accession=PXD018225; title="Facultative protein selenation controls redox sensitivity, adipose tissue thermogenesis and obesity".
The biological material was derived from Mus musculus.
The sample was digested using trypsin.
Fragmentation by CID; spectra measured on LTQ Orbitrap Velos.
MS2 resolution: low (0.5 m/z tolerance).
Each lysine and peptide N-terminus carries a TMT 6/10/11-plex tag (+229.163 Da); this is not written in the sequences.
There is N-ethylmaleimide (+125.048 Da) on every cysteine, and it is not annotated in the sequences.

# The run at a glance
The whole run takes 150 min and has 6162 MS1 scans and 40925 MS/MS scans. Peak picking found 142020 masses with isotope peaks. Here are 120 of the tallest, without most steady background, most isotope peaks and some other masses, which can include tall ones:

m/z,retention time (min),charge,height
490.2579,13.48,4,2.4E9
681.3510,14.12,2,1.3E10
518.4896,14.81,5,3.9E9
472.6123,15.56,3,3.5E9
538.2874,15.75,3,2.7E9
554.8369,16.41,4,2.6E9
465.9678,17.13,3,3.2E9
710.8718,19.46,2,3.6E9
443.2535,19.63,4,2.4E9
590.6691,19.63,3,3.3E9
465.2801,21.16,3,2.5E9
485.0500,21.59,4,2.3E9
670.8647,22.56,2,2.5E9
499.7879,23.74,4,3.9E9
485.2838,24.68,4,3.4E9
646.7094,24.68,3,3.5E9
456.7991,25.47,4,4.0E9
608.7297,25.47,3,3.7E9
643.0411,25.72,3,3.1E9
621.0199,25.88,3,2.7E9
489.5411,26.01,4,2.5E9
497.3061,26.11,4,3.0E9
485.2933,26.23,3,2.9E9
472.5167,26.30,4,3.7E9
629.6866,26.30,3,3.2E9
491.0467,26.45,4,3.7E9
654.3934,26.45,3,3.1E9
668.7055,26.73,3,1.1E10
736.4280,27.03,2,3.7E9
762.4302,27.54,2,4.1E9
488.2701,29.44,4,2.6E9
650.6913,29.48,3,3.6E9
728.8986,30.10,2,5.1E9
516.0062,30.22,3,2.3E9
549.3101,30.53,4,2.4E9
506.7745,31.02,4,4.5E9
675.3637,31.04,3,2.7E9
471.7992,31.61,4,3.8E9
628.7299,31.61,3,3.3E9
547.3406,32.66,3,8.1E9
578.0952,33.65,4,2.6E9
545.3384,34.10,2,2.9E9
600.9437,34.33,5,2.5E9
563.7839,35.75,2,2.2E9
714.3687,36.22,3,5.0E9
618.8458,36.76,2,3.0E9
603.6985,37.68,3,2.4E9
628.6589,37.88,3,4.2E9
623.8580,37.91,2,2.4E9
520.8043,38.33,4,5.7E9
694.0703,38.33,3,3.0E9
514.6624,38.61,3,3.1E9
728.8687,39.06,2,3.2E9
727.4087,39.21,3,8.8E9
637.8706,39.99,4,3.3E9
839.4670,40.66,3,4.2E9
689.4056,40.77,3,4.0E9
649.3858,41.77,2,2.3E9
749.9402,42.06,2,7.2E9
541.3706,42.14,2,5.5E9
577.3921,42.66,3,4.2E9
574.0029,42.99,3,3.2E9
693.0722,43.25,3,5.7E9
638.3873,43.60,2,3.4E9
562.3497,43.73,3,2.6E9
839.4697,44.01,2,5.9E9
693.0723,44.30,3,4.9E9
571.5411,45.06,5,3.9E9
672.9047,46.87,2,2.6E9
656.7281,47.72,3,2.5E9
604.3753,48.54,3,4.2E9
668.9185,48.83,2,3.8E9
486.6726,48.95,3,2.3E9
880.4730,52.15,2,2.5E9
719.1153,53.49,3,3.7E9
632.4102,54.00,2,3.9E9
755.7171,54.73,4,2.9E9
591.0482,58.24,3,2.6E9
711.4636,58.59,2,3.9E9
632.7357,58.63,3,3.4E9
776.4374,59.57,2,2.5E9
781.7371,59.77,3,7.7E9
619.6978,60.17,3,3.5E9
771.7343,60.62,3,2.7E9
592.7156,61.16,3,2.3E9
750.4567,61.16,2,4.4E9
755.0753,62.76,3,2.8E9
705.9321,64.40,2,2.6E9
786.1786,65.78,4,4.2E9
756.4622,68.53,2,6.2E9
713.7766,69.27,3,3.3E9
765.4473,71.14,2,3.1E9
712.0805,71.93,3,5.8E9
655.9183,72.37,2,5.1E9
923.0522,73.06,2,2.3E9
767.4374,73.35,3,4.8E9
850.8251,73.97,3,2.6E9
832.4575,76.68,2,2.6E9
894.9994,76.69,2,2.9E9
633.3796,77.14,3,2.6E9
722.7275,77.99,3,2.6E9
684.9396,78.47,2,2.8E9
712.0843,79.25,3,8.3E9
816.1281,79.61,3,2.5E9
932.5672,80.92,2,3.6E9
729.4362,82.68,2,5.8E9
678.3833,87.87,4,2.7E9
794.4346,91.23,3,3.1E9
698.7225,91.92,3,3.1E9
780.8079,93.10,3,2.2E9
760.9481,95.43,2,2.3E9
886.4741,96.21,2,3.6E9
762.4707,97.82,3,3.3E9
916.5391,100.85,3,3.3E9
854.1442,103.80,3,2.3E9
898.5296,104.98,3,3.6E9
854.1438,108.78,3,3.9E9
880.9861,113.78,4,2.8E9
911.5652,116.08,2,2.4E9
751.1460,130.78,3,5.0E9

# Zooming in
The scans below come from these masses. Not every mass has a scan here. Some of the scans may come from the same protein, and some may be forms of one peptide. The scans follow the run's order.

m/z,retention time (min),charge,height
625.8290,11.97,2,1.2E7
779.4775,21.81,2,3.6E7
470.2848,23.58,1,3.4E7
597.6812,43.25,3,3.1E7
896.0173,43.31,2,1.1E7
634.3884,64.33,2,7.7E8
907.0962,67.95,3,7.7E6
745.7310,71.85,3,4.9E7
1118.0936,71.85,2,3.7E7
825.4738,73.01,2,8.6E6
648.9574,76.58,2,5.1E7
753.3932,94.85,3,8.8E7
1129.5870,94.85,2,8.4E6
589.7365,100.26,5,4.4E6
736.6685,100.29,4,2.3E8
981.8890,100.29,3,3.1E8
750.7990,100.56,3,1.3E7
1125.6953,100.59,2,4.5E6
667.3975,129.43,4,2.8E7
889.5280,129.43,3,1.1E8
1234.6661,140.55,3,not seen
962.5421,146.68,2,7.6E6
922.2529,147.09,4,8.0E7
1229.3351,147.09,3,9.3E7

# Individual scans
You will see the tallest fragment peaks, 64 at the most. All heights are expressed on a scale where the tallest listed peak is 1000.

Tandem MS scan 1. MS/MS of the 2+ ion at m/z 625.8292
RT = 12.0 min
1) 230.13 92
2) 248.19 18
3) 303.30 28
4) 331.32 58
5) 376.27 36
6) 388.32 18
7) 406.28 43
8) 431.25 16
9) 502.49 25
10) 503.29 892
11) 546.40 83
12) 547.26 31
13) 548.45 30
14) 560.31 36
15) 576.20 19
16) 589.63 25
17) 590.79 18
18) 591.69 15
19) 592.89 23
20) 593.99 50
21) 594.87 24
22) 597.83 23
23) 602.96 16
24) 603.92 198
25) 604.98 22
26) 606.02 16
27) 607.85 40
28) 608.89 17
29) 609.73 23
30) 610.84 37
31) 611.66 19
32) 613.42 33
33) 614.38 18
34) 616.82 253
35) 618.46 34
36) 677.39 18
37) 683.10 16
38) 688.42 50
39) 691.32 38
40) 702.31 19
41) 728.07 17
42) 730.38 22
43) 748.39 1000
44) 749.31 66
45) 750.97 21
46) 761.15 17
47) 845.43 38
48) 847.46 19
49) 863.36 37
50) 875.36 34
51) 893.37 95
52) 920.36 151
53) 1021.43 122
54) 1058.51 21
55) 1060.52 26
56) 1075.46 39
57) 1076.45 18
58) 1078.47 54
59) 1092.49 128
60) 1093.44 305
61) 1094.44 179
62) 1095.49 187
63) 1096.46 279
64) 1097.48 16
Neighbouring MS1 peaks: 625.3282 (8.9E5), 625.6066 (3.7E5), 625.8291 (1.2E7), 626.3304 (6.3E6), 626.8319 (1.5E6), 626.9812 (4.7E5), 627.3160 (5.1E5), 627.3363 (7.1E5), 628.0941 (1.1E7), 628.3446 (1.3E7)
ID: TGDGSCK, confident, 99%
Protein: Stearoyl-CoA desaturase 2 (Scd2, P13011)
Fragment matches:
ion	m/z
a1	303.30
b1	331.32
y1	376.27
b3	503.29
b4	560.31
precursor-H2O²⁺	616.82
y3	691.32
y4-H2O	730.38
y4	748.39
y4+i	749.31
y5-H2O	845.43
y5	863.36
b6	875.36
y6	920.36

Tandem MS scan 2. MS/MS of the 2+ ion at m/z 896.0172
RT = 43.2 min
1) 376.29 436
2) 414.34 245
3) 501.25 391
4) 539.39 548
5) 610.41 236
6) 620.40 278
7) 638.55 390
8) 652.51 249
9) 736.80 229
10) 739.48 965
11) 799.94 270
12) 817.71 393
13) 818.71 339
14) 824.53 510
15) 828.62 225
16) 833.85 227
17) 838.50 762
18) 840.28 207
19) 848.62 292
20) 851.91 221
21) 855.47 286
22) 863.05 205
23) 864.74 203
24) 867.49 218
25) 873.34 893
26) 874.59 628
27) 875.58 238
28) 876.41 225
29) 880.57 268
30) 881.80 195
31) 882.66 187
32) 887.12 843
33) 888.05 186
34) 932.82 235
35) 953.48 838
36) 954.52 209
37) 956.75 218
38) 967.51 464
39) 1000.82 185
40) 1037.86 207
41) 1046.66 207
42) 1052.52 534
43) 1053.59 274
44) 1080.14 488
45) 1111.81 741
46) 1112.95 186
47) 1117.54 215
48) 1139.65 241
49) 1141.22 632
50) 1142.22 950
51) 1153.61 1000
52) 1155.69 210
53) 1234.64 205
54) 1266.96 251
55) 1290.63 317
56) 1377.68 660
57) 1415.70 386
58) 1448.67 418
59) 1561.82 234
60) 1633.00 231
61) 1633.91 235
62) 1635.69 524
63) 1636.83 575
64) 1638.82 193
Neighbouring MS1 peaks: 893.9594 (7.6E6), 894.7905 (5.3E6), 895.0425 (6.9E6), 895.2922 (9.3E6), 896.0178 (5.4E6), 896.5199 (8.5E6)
ID: LASHWEVSLYK, confident, 99%
Protein: Phosphatidylserine decarboxylase proenzyme, mitochondrial (Pisd, Q8BSF4)
Fragment matches:
ion	m/z
y1	376.29
b2	414.34
b3	501.25
y2	539.39
a4	610.41
b4-H2O	620.40
b4	638.55
y3	652.51
y4	739.48
b5	824.53
y5	838.50
precursor-H2O²⁺	887.12
b6	953.48
b6+i	954.52
y6	967.51
b7	1052.52
b7+i	1053.59
b8	1139.65
y7	1153.61
b9-H2O	1234.64
y8	1290.63
y9	1377.68
b10	1415.70
y10	1448.67

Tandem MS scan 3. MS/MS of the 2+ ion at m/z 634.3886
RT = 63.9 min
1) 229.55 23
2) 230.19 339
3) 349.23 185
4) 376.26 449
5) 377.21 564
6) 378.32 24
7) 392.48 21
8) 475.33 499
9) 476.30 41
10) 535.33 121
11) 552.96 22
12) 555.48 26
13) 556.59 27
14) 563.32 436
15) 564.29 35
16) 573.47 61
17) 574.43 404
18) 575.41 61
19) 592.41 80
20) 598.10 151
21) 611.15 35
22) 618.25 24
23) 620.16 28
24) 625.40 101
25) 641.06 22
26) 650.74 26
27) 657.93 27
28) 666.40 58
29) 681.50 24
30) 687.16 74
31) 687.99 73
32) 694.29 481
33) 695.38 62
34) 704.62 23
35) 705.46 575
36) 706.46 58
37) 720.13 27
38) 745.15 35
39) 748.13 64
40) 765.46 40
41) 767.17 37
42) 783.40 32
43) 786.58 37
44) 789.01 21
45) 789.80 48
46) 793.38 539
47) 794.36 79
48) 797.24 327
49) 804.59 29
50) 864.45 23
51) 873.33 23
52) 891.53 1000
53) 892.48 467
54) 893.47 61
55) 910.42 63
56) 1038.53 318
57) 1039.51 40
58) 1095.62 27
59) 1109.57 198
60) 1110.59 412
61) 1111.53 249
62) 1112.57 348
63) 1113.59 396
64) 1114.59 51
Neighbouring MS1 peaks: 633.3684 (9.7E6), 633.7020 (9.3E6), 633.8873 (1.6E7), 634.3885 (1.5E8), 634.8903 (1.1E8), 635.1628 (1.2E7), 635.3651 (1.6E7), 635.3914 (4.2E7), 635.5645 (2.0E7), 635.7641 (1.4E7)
ID: FSVSIEK, likely, 70%
Protein: Myosin light chain kinase, smooth muscle (Mylk, Q6PDN3), if the peptide is right
Fragment matches:
ion	m/z
a1	349.23
y1	376.26
b1	377.21
b1+i	378.32
a3	535.33
b3	563.32
b3+i	564.29
y3	618.25
precursor-H2O²⁺	625.40
y4	705.46
y4+i	706.46
y5-H2O	786.58
y5	804.59
a6	864.45
y6	891.53

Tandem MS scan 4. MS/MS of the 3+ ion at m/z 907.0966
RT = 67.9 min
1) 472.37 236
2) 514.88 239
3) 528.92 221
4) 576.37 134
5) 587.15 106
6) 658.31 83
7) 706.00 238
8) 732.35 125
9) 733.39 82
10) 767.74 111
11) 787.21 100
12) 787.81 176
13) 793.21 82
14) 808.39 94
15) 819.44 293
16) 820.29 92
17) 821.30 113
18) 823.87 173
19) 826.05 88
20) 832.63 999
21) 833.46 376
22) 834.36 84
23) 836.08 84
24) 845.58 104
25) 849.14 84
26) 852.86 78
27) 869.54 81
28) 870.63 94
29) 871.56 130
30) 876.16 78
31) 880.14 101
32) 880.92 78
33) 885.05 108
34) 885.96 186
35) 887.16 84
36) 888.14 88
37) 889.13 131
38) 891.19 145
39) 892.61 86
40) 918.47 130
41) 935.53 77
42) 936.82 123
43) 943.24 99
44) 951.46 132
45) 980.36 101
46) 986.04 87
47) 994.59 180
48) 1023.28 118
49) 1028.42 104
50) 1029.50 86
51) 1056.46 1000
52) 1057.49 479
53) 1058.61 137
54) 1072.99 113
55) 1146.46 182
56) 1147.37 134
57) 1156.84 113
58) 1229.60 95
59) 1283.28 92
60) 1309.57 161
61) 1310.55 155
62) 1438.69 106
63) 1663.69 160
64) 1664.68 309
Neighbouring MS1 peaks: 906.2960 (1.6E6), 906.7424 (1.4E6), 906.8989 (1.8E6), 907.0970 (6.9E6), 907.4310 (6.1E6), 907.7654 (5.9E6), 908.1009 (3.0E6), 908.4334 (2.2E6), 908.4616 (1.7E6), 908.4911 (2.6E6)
ID: FGSHCGIPEQYCVSGVNTWR, confident, 99%
Protein: Myoferlin (Myof, Q69ZN7)
Fragment matches:
ion	m/z
b6²⁺	472.37
b7²⁺	528.92
y4	576.37
b4	658.31
b10²⁺	706.00
y6	732.35
b11²⁺	787.81
y7	819.44
y7+i	820.29
y13²⁺	832.63
y14²⁺	889.13
y8	918.47
b6	943.24
b14²⁺	994.59
b7	1056.46
b7+i	1057.49
y9	1146.46
y9+i	1147.37
y10	1309.57
y10+i	1310.55
y13	1663.69

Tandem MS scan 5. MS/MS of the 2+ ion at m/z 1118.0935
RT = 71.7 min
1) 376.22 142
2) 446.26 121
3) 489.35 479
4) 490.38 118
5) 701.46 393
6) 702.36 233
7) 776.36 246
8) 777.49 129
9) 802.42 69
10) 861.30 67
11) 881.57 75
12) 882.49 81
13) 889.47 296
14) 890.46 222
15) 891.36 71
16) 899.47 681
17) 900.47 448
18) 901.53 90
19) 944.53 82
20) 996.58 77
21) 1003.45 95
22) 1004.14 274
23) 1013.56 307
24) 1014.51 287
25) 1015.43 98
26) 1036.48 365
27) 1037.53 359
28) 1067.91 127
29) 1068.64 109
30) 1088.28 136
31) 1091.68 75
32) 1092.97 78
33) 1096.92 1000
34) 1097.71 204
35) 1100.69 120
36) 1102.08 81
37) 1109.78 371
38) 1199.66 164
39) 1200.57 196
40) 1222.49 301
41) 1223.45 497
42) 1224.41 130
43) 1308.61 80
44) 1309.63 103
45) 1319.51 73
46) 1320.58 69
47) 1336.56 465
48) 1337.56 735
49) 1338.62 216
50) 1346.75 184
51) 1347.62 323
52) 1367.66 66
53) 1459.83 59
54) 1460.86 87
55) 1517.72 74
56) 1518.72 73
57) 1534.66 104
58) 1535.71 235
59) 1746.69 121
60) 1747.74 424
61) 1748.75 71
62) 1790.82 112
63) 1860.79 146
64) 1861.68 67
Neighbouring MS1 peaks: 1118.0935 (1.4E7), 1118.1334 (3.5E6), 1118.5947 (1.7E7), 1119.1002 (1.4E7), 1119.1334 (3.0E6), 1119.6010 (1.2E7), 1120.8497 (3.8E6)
ID: TDNSEIFWNPTPDIK, confident, 99%
Protein: Oxysterol-binding protein-related protein 8 (Osbpl8, B9EJ86)
Fragment matches:
ion	m/z
y1	376.22
b2	446.26
y2	489.35
y2+i	490.38
y4	701.46
y4+i	702.36
b5	776.36
b5+i	777.49
y5	802.42
a6	861.30
y6-H2O	881.57
y6-NH3	882.49
b6	889.47
y6	899.47
y6+i	900.47
y7-NH3	996.58
y7	1013.56
b7	1036.48
y8	1199.66
b8	1222.49
a9	1308.61
b9-NH3	1319.51
b9-NH3+i	1320.58
b9	1336.56
y9	1346.75
y10	1459.83
b11-NH3	1517.72
b11-NH3+i	1518.72
b11	1534.66
b13	1746.69

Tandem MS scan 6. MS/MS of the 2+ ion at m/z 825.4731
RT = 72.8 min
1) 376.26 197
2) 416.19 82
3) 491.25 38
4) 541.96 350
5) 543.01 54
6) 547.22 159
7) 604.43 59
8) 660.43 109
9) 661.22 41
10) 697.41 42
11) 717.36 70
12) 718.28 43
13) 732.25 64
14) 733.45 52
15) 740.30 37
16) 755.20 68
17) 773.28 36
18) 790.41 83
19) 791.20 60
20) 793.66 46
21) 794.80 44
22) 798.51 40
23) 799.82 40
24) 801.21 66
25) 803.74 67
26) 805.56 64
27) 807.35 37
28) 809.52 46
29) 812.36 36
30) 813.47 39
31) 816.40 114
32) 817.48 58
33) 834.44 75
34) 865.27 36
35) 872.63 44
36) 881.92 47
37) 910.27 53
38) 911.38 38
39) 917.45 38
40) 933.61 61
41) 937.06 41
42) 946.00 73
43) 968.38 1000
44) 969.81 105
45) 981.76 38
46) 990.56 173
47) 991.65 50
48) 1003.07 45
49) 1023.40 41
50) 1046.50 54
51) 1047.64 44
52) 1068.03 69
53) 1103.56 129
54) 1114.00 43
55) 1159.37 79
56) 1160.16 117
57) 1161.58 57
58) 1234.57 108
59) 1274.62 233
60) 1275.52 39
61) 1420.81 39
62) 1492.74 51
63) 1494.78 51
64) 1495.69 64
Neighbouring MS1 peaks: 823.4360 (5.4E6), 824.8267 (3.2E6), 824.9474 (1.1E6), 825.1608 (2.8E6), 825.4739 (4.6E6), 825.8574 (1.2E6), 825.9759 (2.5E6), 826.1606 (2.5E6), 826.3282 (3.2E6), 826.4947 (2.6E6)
ID: WMIGVTEIDK, confident, 99%
Protein: 1-acyl-sn-glycerol-3-phosphate acyltransferase delta (Agpat4, Q8K4X7)
Fragment matches:
ion	m/z
y1	376.26
b1	416.19
y2	491.25
b2	547.22
y3	604.43
b3	660.43
b4	717.36
b5-H2O	798.51
y5	834.44
b6	917.45
y6	933.61
y7	990.56
y7+i	991.65
b7	1046.50
b7+i	1047.64
y8	1103.56
y9	1234.57
b9	1274.62
b9+i	1275.52

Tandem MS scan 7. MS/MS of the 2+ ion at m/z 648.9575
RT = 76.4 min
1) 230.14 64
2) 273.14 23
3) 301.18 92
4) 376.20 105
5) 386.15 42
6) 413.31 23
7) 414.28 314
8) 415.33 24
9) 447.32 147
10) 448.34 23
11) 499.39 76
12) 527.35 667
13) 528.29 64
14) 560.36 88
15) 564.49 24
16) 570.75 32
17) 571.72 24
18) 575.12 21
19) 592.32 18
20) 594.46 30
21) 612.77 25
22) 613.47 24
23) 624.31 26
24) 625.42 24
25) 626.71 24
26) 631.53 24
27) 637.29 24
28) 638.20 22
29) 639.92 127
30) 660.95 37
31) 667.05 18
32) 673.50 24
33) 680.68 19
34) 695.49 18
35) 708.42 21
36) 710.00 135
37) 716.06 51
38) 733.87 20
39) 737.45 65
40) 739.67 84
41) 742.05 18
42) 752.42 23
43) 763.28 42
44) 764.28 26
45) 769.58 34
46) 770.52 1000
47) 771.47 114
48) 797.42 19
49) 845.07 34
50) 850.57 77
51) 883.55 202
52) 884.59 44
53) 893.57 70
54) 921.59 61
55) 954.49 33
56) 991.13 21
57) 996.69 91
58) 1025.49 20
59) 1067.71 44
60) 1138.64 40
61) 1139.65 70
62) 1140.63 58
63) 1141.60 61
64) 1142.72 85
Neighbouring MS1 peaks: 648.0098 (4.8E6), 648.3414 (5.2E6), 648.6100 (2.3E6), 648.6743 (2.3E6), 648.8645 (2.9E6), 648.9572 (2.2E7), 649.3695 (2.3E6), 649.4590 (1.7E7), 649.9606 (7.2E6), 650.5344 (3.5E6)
ID: ALLPILAK, confident, 99%
Protein: Pentatricopeptide repeat-containing protein 1, mitochondrial (Ptcd1, Q8C2E4)
Fragment matches:
ion	m/z
a1	273.14
b1	301.18
y1	376.20
b2	414.28
b2+i	415.33
y2	447.32
y2+i	448.34
a3	499.39
b3	527.35
b3+i	528.29
y3	560.36
b4	624.31
precursor-H2O²⁺	639.92
y4	673.50
b5	737.45
y5	770.52
y5+i	771.47
b6	850.57
y6	883.55
y6+i	884.59
a7	893.57
b7	921.59
y7	996.69

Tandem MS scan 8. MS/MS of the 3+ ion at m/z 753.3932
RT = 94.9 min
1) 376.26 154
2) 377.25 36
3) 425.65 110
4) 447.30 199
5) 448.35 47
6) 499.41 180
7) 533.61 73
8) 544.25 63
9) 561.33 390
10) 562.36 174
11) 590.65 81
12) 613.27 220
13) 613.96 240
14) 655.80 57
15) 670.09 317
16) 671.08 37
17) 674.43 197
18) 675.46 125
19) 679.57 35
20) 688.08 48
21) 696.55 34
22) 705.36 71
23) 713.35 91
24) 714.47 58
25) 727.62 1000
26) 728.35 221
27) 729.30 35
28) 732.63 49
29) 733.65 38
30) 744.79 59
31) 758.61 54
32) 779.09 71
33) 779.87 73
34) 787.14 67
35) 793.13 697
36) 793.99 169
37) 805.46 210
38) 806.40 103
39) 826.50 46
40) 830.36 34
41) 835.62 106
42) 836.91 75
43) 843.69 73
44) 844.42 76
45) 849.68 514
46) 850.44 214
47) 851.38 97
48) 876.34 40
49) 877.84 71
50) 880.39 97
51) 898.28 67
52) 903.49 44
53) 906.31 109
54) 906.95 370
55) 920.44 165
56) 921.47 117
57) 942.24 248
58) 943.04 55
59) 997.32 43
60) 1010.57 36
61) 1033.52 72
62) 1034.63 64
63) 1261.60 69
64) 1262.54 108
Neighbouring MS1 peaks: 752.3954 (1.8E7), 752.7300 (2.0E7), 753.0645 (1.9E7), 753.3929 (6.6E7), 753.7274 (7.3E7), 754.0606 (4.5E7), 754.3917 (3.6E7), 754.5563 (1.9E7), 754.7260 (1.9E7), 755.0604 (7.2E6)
ID: AALCHFCIDMLNAK, confident, 99%
Protein: Alpha-soluble NSF attachment protein (Napa, Q9DB05)
Fragment matches:
ion	m/z
y1	376.26
y1+i	377.25
b5²⁺	425.65
y2	447.30
y2+i	448.35
b6²⁺	499.41
y3	561.33
y3+i	562.36
b7²⁺	613.27
b8²⁺	670.09
y4	674.43
b4	713.35
b9²⁺	727.62
b10²⁺	793.13
y5	805.46
y5+i	806.40
b11²⁺	849.68
y6-NH3	903.49
b12²⁺	906.31
y6	920.44
y6+i	921.47
b13²⁺	942.24
y7	1033.52
y8	1261.60

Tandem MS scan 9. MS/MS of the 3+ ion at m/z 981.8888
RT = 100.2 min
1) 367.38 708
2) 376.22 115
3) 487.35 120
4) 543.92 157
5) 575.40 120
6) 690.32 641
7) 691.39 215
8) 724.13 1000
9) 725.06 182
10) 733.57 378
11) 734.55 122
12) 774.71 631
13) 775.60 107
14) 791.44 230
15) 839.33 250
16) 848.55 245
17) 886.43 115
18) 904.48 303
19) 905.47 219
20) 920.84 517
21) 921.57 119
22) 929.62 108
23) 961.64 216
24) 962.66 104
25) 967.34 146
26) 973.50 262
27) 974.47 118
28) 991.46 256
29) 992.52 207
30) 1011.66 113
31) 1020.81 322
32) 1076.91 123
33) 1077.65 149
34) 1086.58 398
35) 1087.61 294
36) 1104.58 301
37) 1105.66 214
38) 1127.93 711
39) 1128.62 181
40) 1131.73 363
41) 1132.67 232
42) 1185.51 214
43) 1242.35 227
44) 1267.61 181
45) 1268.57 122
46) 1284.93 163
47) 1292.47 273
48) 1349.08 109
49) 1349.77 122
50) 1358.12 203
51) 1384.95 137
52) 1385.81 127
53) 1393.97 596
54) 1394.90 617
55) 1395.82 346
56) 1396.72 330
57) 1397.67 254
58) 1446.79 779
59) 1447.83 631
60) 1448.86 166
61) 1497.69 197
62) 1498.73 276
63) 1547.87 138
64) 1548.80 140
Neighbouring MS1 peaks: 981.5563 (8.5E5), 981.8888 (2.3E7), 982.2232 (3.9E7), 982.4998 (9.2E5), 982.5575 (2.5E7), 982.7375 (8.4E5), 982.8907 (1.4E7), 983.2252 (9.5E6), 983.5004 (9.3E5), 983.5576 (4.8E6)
ID: MTLDTLSIYETPSMGLLDKK, confident, 99%
Protein: Eukaryotic translation initiation factor 3 subunit B (Eif3b, Q8JZQ9)
Fragment matches:
ion	m/z
y2²⁺	367.38
y1	376.22
b3	575.40
b4	690.32
b4+i	691.39
y9²⁺	724.13
y2	733.57
y2+i	734.55
y10²⁺	774.71
b5	791.44
y11²⁺	839.33
y3	848.55
b6-H2O	886.43
b6	904.48
b6+i	905.47
y12²⁺	920.84
y4	961.64
y4+i	962.66
b7-H2O	973.50
b7-H2O+i	974.47
b7	991.46
y14-H2O²⁺	1011.66
y14²⁺	1020.81
b8-H2O	1086.58
b8-H2O+i	1087.61
b8	1104.58
b8+i	1105.66
y16²⁺	1127.93
y6	1131.73
y6+i	1132.67
y17²⁺	1185.51
b9	1267.61
b9+i	1268.57
b19²⁺	1284.93
y19²⁺	1292.47
y8	1349.77
y9	1446.79
y9+i	1447.83
b11	1497.69
y10	1547.87
y10+i	1548.80

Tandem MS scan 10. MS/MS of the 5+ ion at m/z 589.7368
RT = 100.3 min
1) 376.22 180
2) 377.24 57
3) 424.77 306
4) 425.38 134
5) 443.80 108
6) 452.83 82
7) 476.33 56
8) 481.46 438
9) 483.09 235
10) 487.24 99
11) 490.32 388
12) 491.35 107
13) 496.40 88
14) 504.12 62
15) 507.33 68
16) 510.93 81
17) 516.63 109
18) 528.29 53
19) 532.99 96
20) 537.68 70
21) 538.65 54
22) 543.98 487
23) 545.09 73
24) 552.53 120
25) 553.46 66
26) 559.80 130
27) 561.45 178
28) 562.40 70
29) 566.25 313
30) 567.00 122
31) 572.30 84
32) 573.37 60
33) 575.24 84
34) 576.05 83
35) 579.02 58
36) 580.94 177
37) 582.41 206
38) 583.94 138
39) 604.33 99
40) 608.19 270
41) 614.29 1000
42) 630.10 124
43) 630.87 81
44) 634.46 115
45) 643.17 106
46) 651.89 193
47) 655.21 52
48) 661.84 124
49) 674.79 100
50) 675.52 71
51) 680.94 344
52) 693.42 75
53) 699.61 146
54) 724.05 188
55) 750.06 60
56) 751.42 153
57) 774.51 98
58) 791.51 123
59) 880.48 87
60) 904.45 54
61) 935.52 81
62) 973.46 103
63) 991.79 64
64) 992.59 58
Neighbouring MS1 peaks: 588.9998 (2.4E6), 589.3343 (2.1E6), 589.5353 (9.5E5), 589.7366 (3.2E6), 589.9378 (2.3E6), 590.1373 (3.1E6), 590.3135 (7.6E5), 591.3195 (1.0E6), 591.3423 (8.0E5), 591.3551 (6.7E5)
ID: MTLDTLSIYETPSMGLLDKK via the M+1 peak, confident, 98%
Protein: Eukaryotic translation initiation factor 3 subunit B (Eif3b, Q8JZQ9)
Fragment matches:
ion	m/z
y1	376.22
y1+i	377.24
y3²⁺	424.77
y4²⁺	481.46
y6²⁺	566.25
b3	575.24
y12³⁺	614.29
y8²⁺	675.52
y14³⁺	680.94
y9²⁺	724.05
y10²⁺	774.51
b5	791.51
b6	904.45
b15²⁺	935.52
b7-H2O	973.46

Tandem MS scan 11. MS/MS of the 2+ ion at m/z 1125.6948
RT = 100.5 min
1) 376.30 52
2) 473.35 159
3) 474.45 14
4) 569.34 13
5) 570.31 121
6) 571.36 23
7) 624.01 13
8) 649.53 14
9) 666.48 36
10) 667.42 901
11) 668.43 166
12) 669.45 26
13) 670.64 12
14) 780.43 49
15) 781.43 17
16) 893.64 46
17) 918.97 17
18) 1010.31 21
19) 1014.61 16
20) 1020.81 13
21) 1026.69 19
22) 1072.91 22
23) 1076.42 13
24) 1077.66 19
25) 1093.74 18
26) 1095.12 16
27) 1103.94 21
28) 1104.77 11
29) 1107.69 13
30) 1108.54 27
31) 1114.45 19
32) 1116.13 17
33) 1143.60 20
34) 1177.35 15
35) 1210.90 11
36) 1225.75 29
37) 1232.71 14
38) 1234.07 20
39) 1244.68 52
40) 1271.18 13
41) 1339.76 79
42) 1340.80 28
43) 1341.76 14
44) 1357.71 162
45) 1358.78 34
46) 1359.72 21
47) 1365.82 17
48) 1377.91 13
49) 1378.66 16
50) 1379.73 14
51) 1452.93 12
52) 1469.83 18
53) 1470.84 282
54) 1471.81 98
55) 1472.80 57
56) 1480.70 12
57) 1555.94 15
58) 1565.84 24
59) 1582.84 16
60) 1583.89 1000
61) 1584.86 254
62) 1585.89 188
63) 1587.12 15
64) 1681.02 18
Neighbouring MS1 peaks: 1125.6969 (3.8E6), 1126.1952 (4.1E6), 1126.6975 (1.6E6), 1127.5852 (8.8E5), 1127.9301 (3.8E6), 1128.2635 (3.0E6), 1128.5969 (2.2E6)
ID: LLLTSQEETILLPPPK, confident, 99%
Protein: Pentatricopeptide repeat-containing protein 1, mitochondrial (Ptcd1, Q8C2E4)
Fragment matches:
ion	m/z
y1	376.30
y2	473.35
y2+i	474.45
y3	570.31
y3+i	571.36
y4	667.42
y4+i	668.43
y5	780.43
y5+i	781.43
y6	893.64
b8	1143.60
b9	1244.68
b10-H2O	1339.76
b10	1357.71
b10+i	1358.78
b11	1470.84
b11+i	1471.81
b12-H2O	1565.84
b12	1583.89
b12+i	1584.86
b13	1681.02

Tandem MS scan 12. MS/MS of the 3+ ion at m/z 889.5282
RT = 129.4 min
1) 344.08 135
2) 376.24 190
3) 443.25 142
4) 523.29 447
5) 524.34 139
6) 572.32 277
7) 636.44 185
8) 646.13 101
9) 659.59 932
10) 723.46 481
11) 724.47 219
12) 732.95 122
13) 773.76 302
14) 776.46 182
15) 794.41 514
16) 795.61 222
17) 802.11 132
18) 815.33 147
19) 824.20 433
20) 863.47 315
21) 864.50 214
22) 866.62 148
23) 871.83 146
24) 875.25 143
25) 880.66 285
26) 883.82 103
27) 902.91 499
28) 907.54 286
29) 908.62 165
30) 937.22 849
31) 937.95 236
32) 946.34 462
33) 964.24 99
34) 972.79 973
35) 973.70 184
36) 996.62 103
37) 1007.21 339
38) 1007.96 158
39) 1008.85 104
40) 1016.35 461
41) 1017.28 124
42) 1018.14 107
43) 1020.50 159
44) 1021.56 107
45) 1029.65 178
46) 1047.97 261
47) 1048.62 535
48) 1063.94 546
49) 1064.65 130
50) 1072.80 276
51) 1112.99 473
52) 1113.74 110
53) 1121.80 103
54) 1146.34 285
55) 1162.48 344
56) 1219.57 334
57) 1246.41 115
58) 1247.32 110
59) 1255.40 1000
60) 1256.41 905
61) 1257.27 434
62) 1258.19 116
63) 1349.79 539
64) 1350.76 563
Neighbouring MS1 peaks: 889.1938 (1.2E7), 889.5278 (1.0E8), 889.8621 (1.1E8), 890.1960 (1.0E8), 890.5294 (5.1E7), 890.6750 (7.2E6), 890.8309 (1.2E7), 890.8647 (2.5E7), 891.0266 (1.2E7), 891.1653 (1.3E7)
ID: NVEGFSPKPMTLLASLFK, confident, 99%
Protein: CCA tRNA nucleotidyltransferase 1, mitochondrial (Trnt1, Q8K1J6)
Fragment matches:
ion	m/z
b1	344.08
y1	376.24
b2	443.25
y2	523.29
y2+i	524.34
b3	572.32
y3	636.44
b8²⁺	659.59
y4	723.46
y4+i	724.47
b10²⁺	773.76
b5 or y5-H2O	776.46
y5	794.41
y5+i	795.61
b11²⁺	824.20
b6	863.47
b6+i	864.50
b12²⁺	880.66
precursor-H2O³⁺	883.82
y12²⁺	902.91
y6	907.54
y6+i	908.62
b13²⁺	937.22
y13²⁺	946.34
b14²⁺	972.79
b15-H2O²⁺	1007.21
b15²⁺	1016.35
y7	1020.50
y7+i	1021.56
y15²⁺	1048.62
b16²⁺	1072.80
y16²⁺	1112.99
y8	1121.80
b17²⁺	1146.34
y17²⁺	1162.48
y10	1349.79
y10+i	1350.76

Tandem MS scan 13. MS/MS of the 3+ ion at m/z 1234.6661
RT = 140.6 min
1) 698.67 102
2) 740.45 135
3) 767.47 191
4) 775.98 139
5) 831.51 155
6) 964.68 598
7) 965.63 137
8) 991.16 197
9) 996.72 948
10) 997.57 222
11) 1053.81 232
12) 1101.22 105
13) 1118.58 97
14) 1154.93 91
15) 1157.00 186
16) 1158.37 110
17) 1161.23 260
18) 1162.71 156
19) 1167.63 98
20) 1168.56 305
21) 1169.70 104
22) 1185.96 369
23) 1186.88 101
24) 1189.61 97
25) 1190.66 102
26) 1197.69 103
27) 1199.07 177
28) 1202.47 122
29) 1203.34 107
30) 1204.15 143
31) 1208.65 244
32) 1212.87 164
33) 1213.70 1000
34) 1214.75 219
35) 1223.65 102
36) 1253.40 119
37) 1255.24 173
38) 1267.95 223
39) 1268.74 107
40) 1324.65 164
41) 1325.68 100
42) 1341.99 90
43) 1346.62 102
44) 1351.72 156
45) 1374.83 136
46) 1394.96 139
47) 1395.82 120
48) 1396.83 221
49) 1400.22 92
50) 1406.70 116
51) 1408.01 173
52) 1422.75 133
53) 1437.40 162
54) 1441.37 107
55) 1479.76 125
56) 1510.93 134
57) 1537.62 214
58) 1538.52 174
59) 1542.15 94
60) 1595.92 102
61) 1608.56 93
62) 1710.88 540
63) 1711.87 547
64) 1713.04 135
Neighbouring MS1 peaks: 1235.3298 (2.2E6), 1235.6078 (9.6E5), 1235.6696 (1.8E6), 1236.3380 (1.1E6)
ID: VIQLGTLVDNLTVDPATGDILAGCHPNPM(ox)K, probable, 90%
Protein: Serum paraoxonase/lactonase 3 (Pon3, Q62087)
Fragment matches:
ion	m/z
b5	740.45
y11²⁺	775.98
y5	831.51
y16²⁺	996.72
y17²⁺ or b8	1053.81
b9	1168.56
b9+i	1169.70
b21²⁺	1189.61
y8	1253.40
y21²⁺	1267.95
y9	1324.65
y9+i	1325.68
y23²⁺	1374.83
b12-NH3	1479.76
b13	1595.92
b14	1710.88
b14+i	1711.87

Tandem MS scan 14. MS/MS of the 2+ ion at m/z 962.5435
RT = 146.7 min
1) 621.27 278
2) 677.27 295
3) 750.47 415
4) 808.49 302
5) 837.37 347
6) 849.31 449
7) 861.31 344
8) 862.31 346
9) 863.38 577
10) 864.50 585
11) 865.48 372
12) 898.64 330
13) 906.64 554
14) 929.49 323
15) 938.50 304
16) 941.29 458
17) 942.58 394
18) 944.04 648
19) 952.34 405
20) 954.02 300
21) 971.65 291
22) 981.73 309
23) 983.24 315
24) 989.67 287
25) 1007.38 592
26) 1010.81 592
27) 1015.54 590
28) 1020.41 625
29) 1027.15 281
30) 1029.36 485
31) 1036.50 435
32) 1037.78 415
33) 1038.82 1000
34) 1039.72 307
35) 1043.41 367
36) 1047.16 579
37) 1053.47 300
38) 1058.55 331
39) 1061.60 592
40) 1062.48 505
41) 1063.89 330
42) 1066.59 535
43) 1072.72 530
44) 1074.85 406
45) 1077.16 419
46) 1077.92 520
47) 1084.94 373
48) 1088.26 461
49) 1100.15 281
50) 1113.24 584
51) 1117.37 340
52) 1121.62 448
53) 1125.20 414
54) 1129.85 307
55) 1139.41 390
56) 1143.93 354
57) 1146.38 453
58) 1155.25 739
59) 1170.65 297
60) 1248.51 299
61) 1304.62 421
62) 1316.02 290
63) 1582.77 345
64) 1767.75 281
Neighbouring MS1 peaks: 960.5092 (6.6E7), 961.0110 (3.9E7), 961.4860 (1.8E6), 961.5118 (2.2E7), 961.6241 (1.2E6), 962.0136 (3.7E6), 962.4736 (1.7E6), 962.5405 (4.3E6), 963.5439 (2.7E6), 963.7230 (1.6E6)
ID: LFMELVTCGLSK, probable, 90%
Protein: Small ribosomal subunit protein mS31 (Mrps31, Q61733)
Fragment matches:
ion	m/z
b3	621.27
b4	750.47
y5	861.31
b5	863.38
y7	1061.60
y7+i	1062.48

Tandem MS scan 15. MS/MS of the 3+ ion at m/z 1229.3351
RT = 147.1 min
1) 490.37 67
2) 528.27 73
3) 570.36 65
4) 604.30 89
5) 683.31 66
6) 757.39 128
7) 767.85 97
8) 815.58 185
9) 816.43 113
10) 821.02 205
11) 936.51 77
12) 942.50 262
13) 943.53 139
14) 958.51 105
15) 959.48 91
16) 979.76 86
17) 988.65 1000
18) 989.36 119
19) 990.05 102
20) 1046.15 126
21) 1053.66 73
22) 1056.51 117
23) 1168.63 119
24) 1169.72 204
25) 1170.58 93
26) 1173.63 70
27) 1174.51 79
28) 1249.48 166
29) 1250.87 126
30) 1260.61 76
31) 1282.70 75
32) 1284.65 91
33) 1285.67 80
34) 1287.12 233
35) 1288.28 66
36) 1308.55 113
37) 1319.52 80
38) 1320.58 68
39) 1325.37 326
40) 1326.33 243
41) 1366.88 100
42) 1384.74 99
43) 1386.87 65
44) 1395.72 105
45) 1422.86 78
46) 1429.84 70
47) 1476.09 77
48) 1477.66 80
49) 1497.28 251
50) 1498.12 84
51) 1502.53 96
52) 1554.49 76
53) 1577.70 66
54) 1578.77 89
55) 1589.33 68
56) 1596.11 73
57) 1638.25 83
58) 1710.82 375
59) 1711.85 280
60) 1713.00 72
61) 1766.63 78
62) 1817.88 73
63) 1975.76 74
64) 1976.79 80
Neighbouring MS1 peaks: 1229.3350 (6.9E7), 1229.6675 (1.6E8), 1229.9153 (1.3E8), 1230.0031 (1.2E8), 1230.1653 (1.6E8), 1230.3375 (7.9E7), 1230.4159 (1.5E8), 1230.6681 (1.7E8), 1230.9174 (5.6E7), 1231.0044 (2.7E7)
Against scan 13, this peptide measures about 15.99 Da lighter. Shared peaks include that scan's b9, b13 and b14. Shifted by that mass, divided by the ion's charge: that scan's y5 to 815.58, y9 to 1308.55, y11²⁺ to 767.85, y16²⁺ to 988.65, y23²⁺ to 1366.88.
ID: VIQLGTLVDNLTVDPATGDILAGCHPNPMK, confident, 99%
Protein: Serum paraoxonase/lactonase 3 (Pon3, Q62087)
Fragment matches:
ion	m/z
b3	570.36
y3	604.30
b4	683.31
y11²⁺	767.85
y5	815.58
y5+i	816.43
b7-H2O	936.51
y16²⁺	988.65
y17²⁺	1046.15
b8	1053.66
b9	1168.63
b10	1282.70
y9	1308.55
y23²⁺	1366.88
b11	1395.72
y26²⁺	1502.53
b13-NH3	1578.77
b13	1596.11
b14	1710.82
b14+i	1711.85
y16	1975.76
y16+i	1976.79

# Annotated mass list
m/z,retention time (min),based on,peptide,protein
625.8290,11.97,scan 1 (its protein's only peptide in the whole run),TGDGSCK,Scd2 (rests on one peptide)
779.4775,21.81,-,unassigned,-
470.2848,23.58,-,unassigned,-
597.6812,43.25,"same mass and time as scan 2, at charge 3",LASHWEVSLYK,Pisd
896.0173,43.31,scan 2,LASHWEVSLYK,Pisd
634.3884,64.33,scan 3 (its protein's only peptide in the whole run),FSVSIEK (uncertain),"Mylk, if the peptide is right (rests on one peptide)"
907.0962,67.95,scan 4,FGSHCGIPEQYCVSGVNTWR,Myof
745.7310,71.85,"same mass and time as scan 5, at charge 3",TDNSEIFWNPTPDIK,Osbpl8
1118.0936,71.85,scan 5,TDNSEIFWNPTPDIK,Osbpl8
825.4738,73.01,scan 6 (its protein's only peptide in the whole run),WMIGVTEIDK,Agpat4 (rests on one peptide)
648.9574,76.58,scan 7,ALLPILAK,Ptcd1
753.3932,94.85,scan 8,AALCHFCIDMLNAK,Napa
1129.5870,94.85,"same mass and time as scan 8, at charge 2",AALCHFCIDMLNAK,Napa
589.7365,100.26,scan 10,MTLDTLSIYETPSMGLLDKK via the M+1 peak,Eif3b
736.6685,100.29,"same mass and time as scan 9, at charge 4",MTLDTLSIYETPSMGLLDKK,Eif3b
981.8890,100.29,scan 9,MTLDTLSIYETPSMGLLDKK,Eif3b
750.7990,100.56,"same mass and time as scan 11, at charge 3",LLLTSQEETILLPPPK,Ptcd1
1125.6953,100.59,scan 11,LLLTSQEETILLPPPK,Ptcd1
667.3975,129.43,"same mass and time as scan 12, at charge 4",NVEGFSPKPMTLLASLFK,Trnt1
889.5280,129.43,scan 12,NVEGFSPKPMTLLASLFK,Trnt1
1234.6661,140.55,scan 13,VIQLGTLVDNLTVDPATGDILAGCHPNPM(ox)K,Pon3
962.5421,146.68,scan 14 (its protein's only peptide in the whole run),LFMELVTCGLSK,Mrps31 (rests on one peptide)
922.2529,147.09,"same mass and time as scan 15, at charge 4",VIQLGTLVDNLTVDPATGDILAGCHPNPMK,Pon3
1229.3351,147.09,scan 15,VIQLGTLVDNLTVDPATGDILAGCHPNPMK,Pon3

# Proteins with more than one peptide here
- Scans 7 and 11: 2 peptides of Pentatricopeptide repeat-containing protein 1, mitochondrial (Ptcd1, Q8C2E4). These scans cover residues 341-356 and 539-546 of its 695 residues.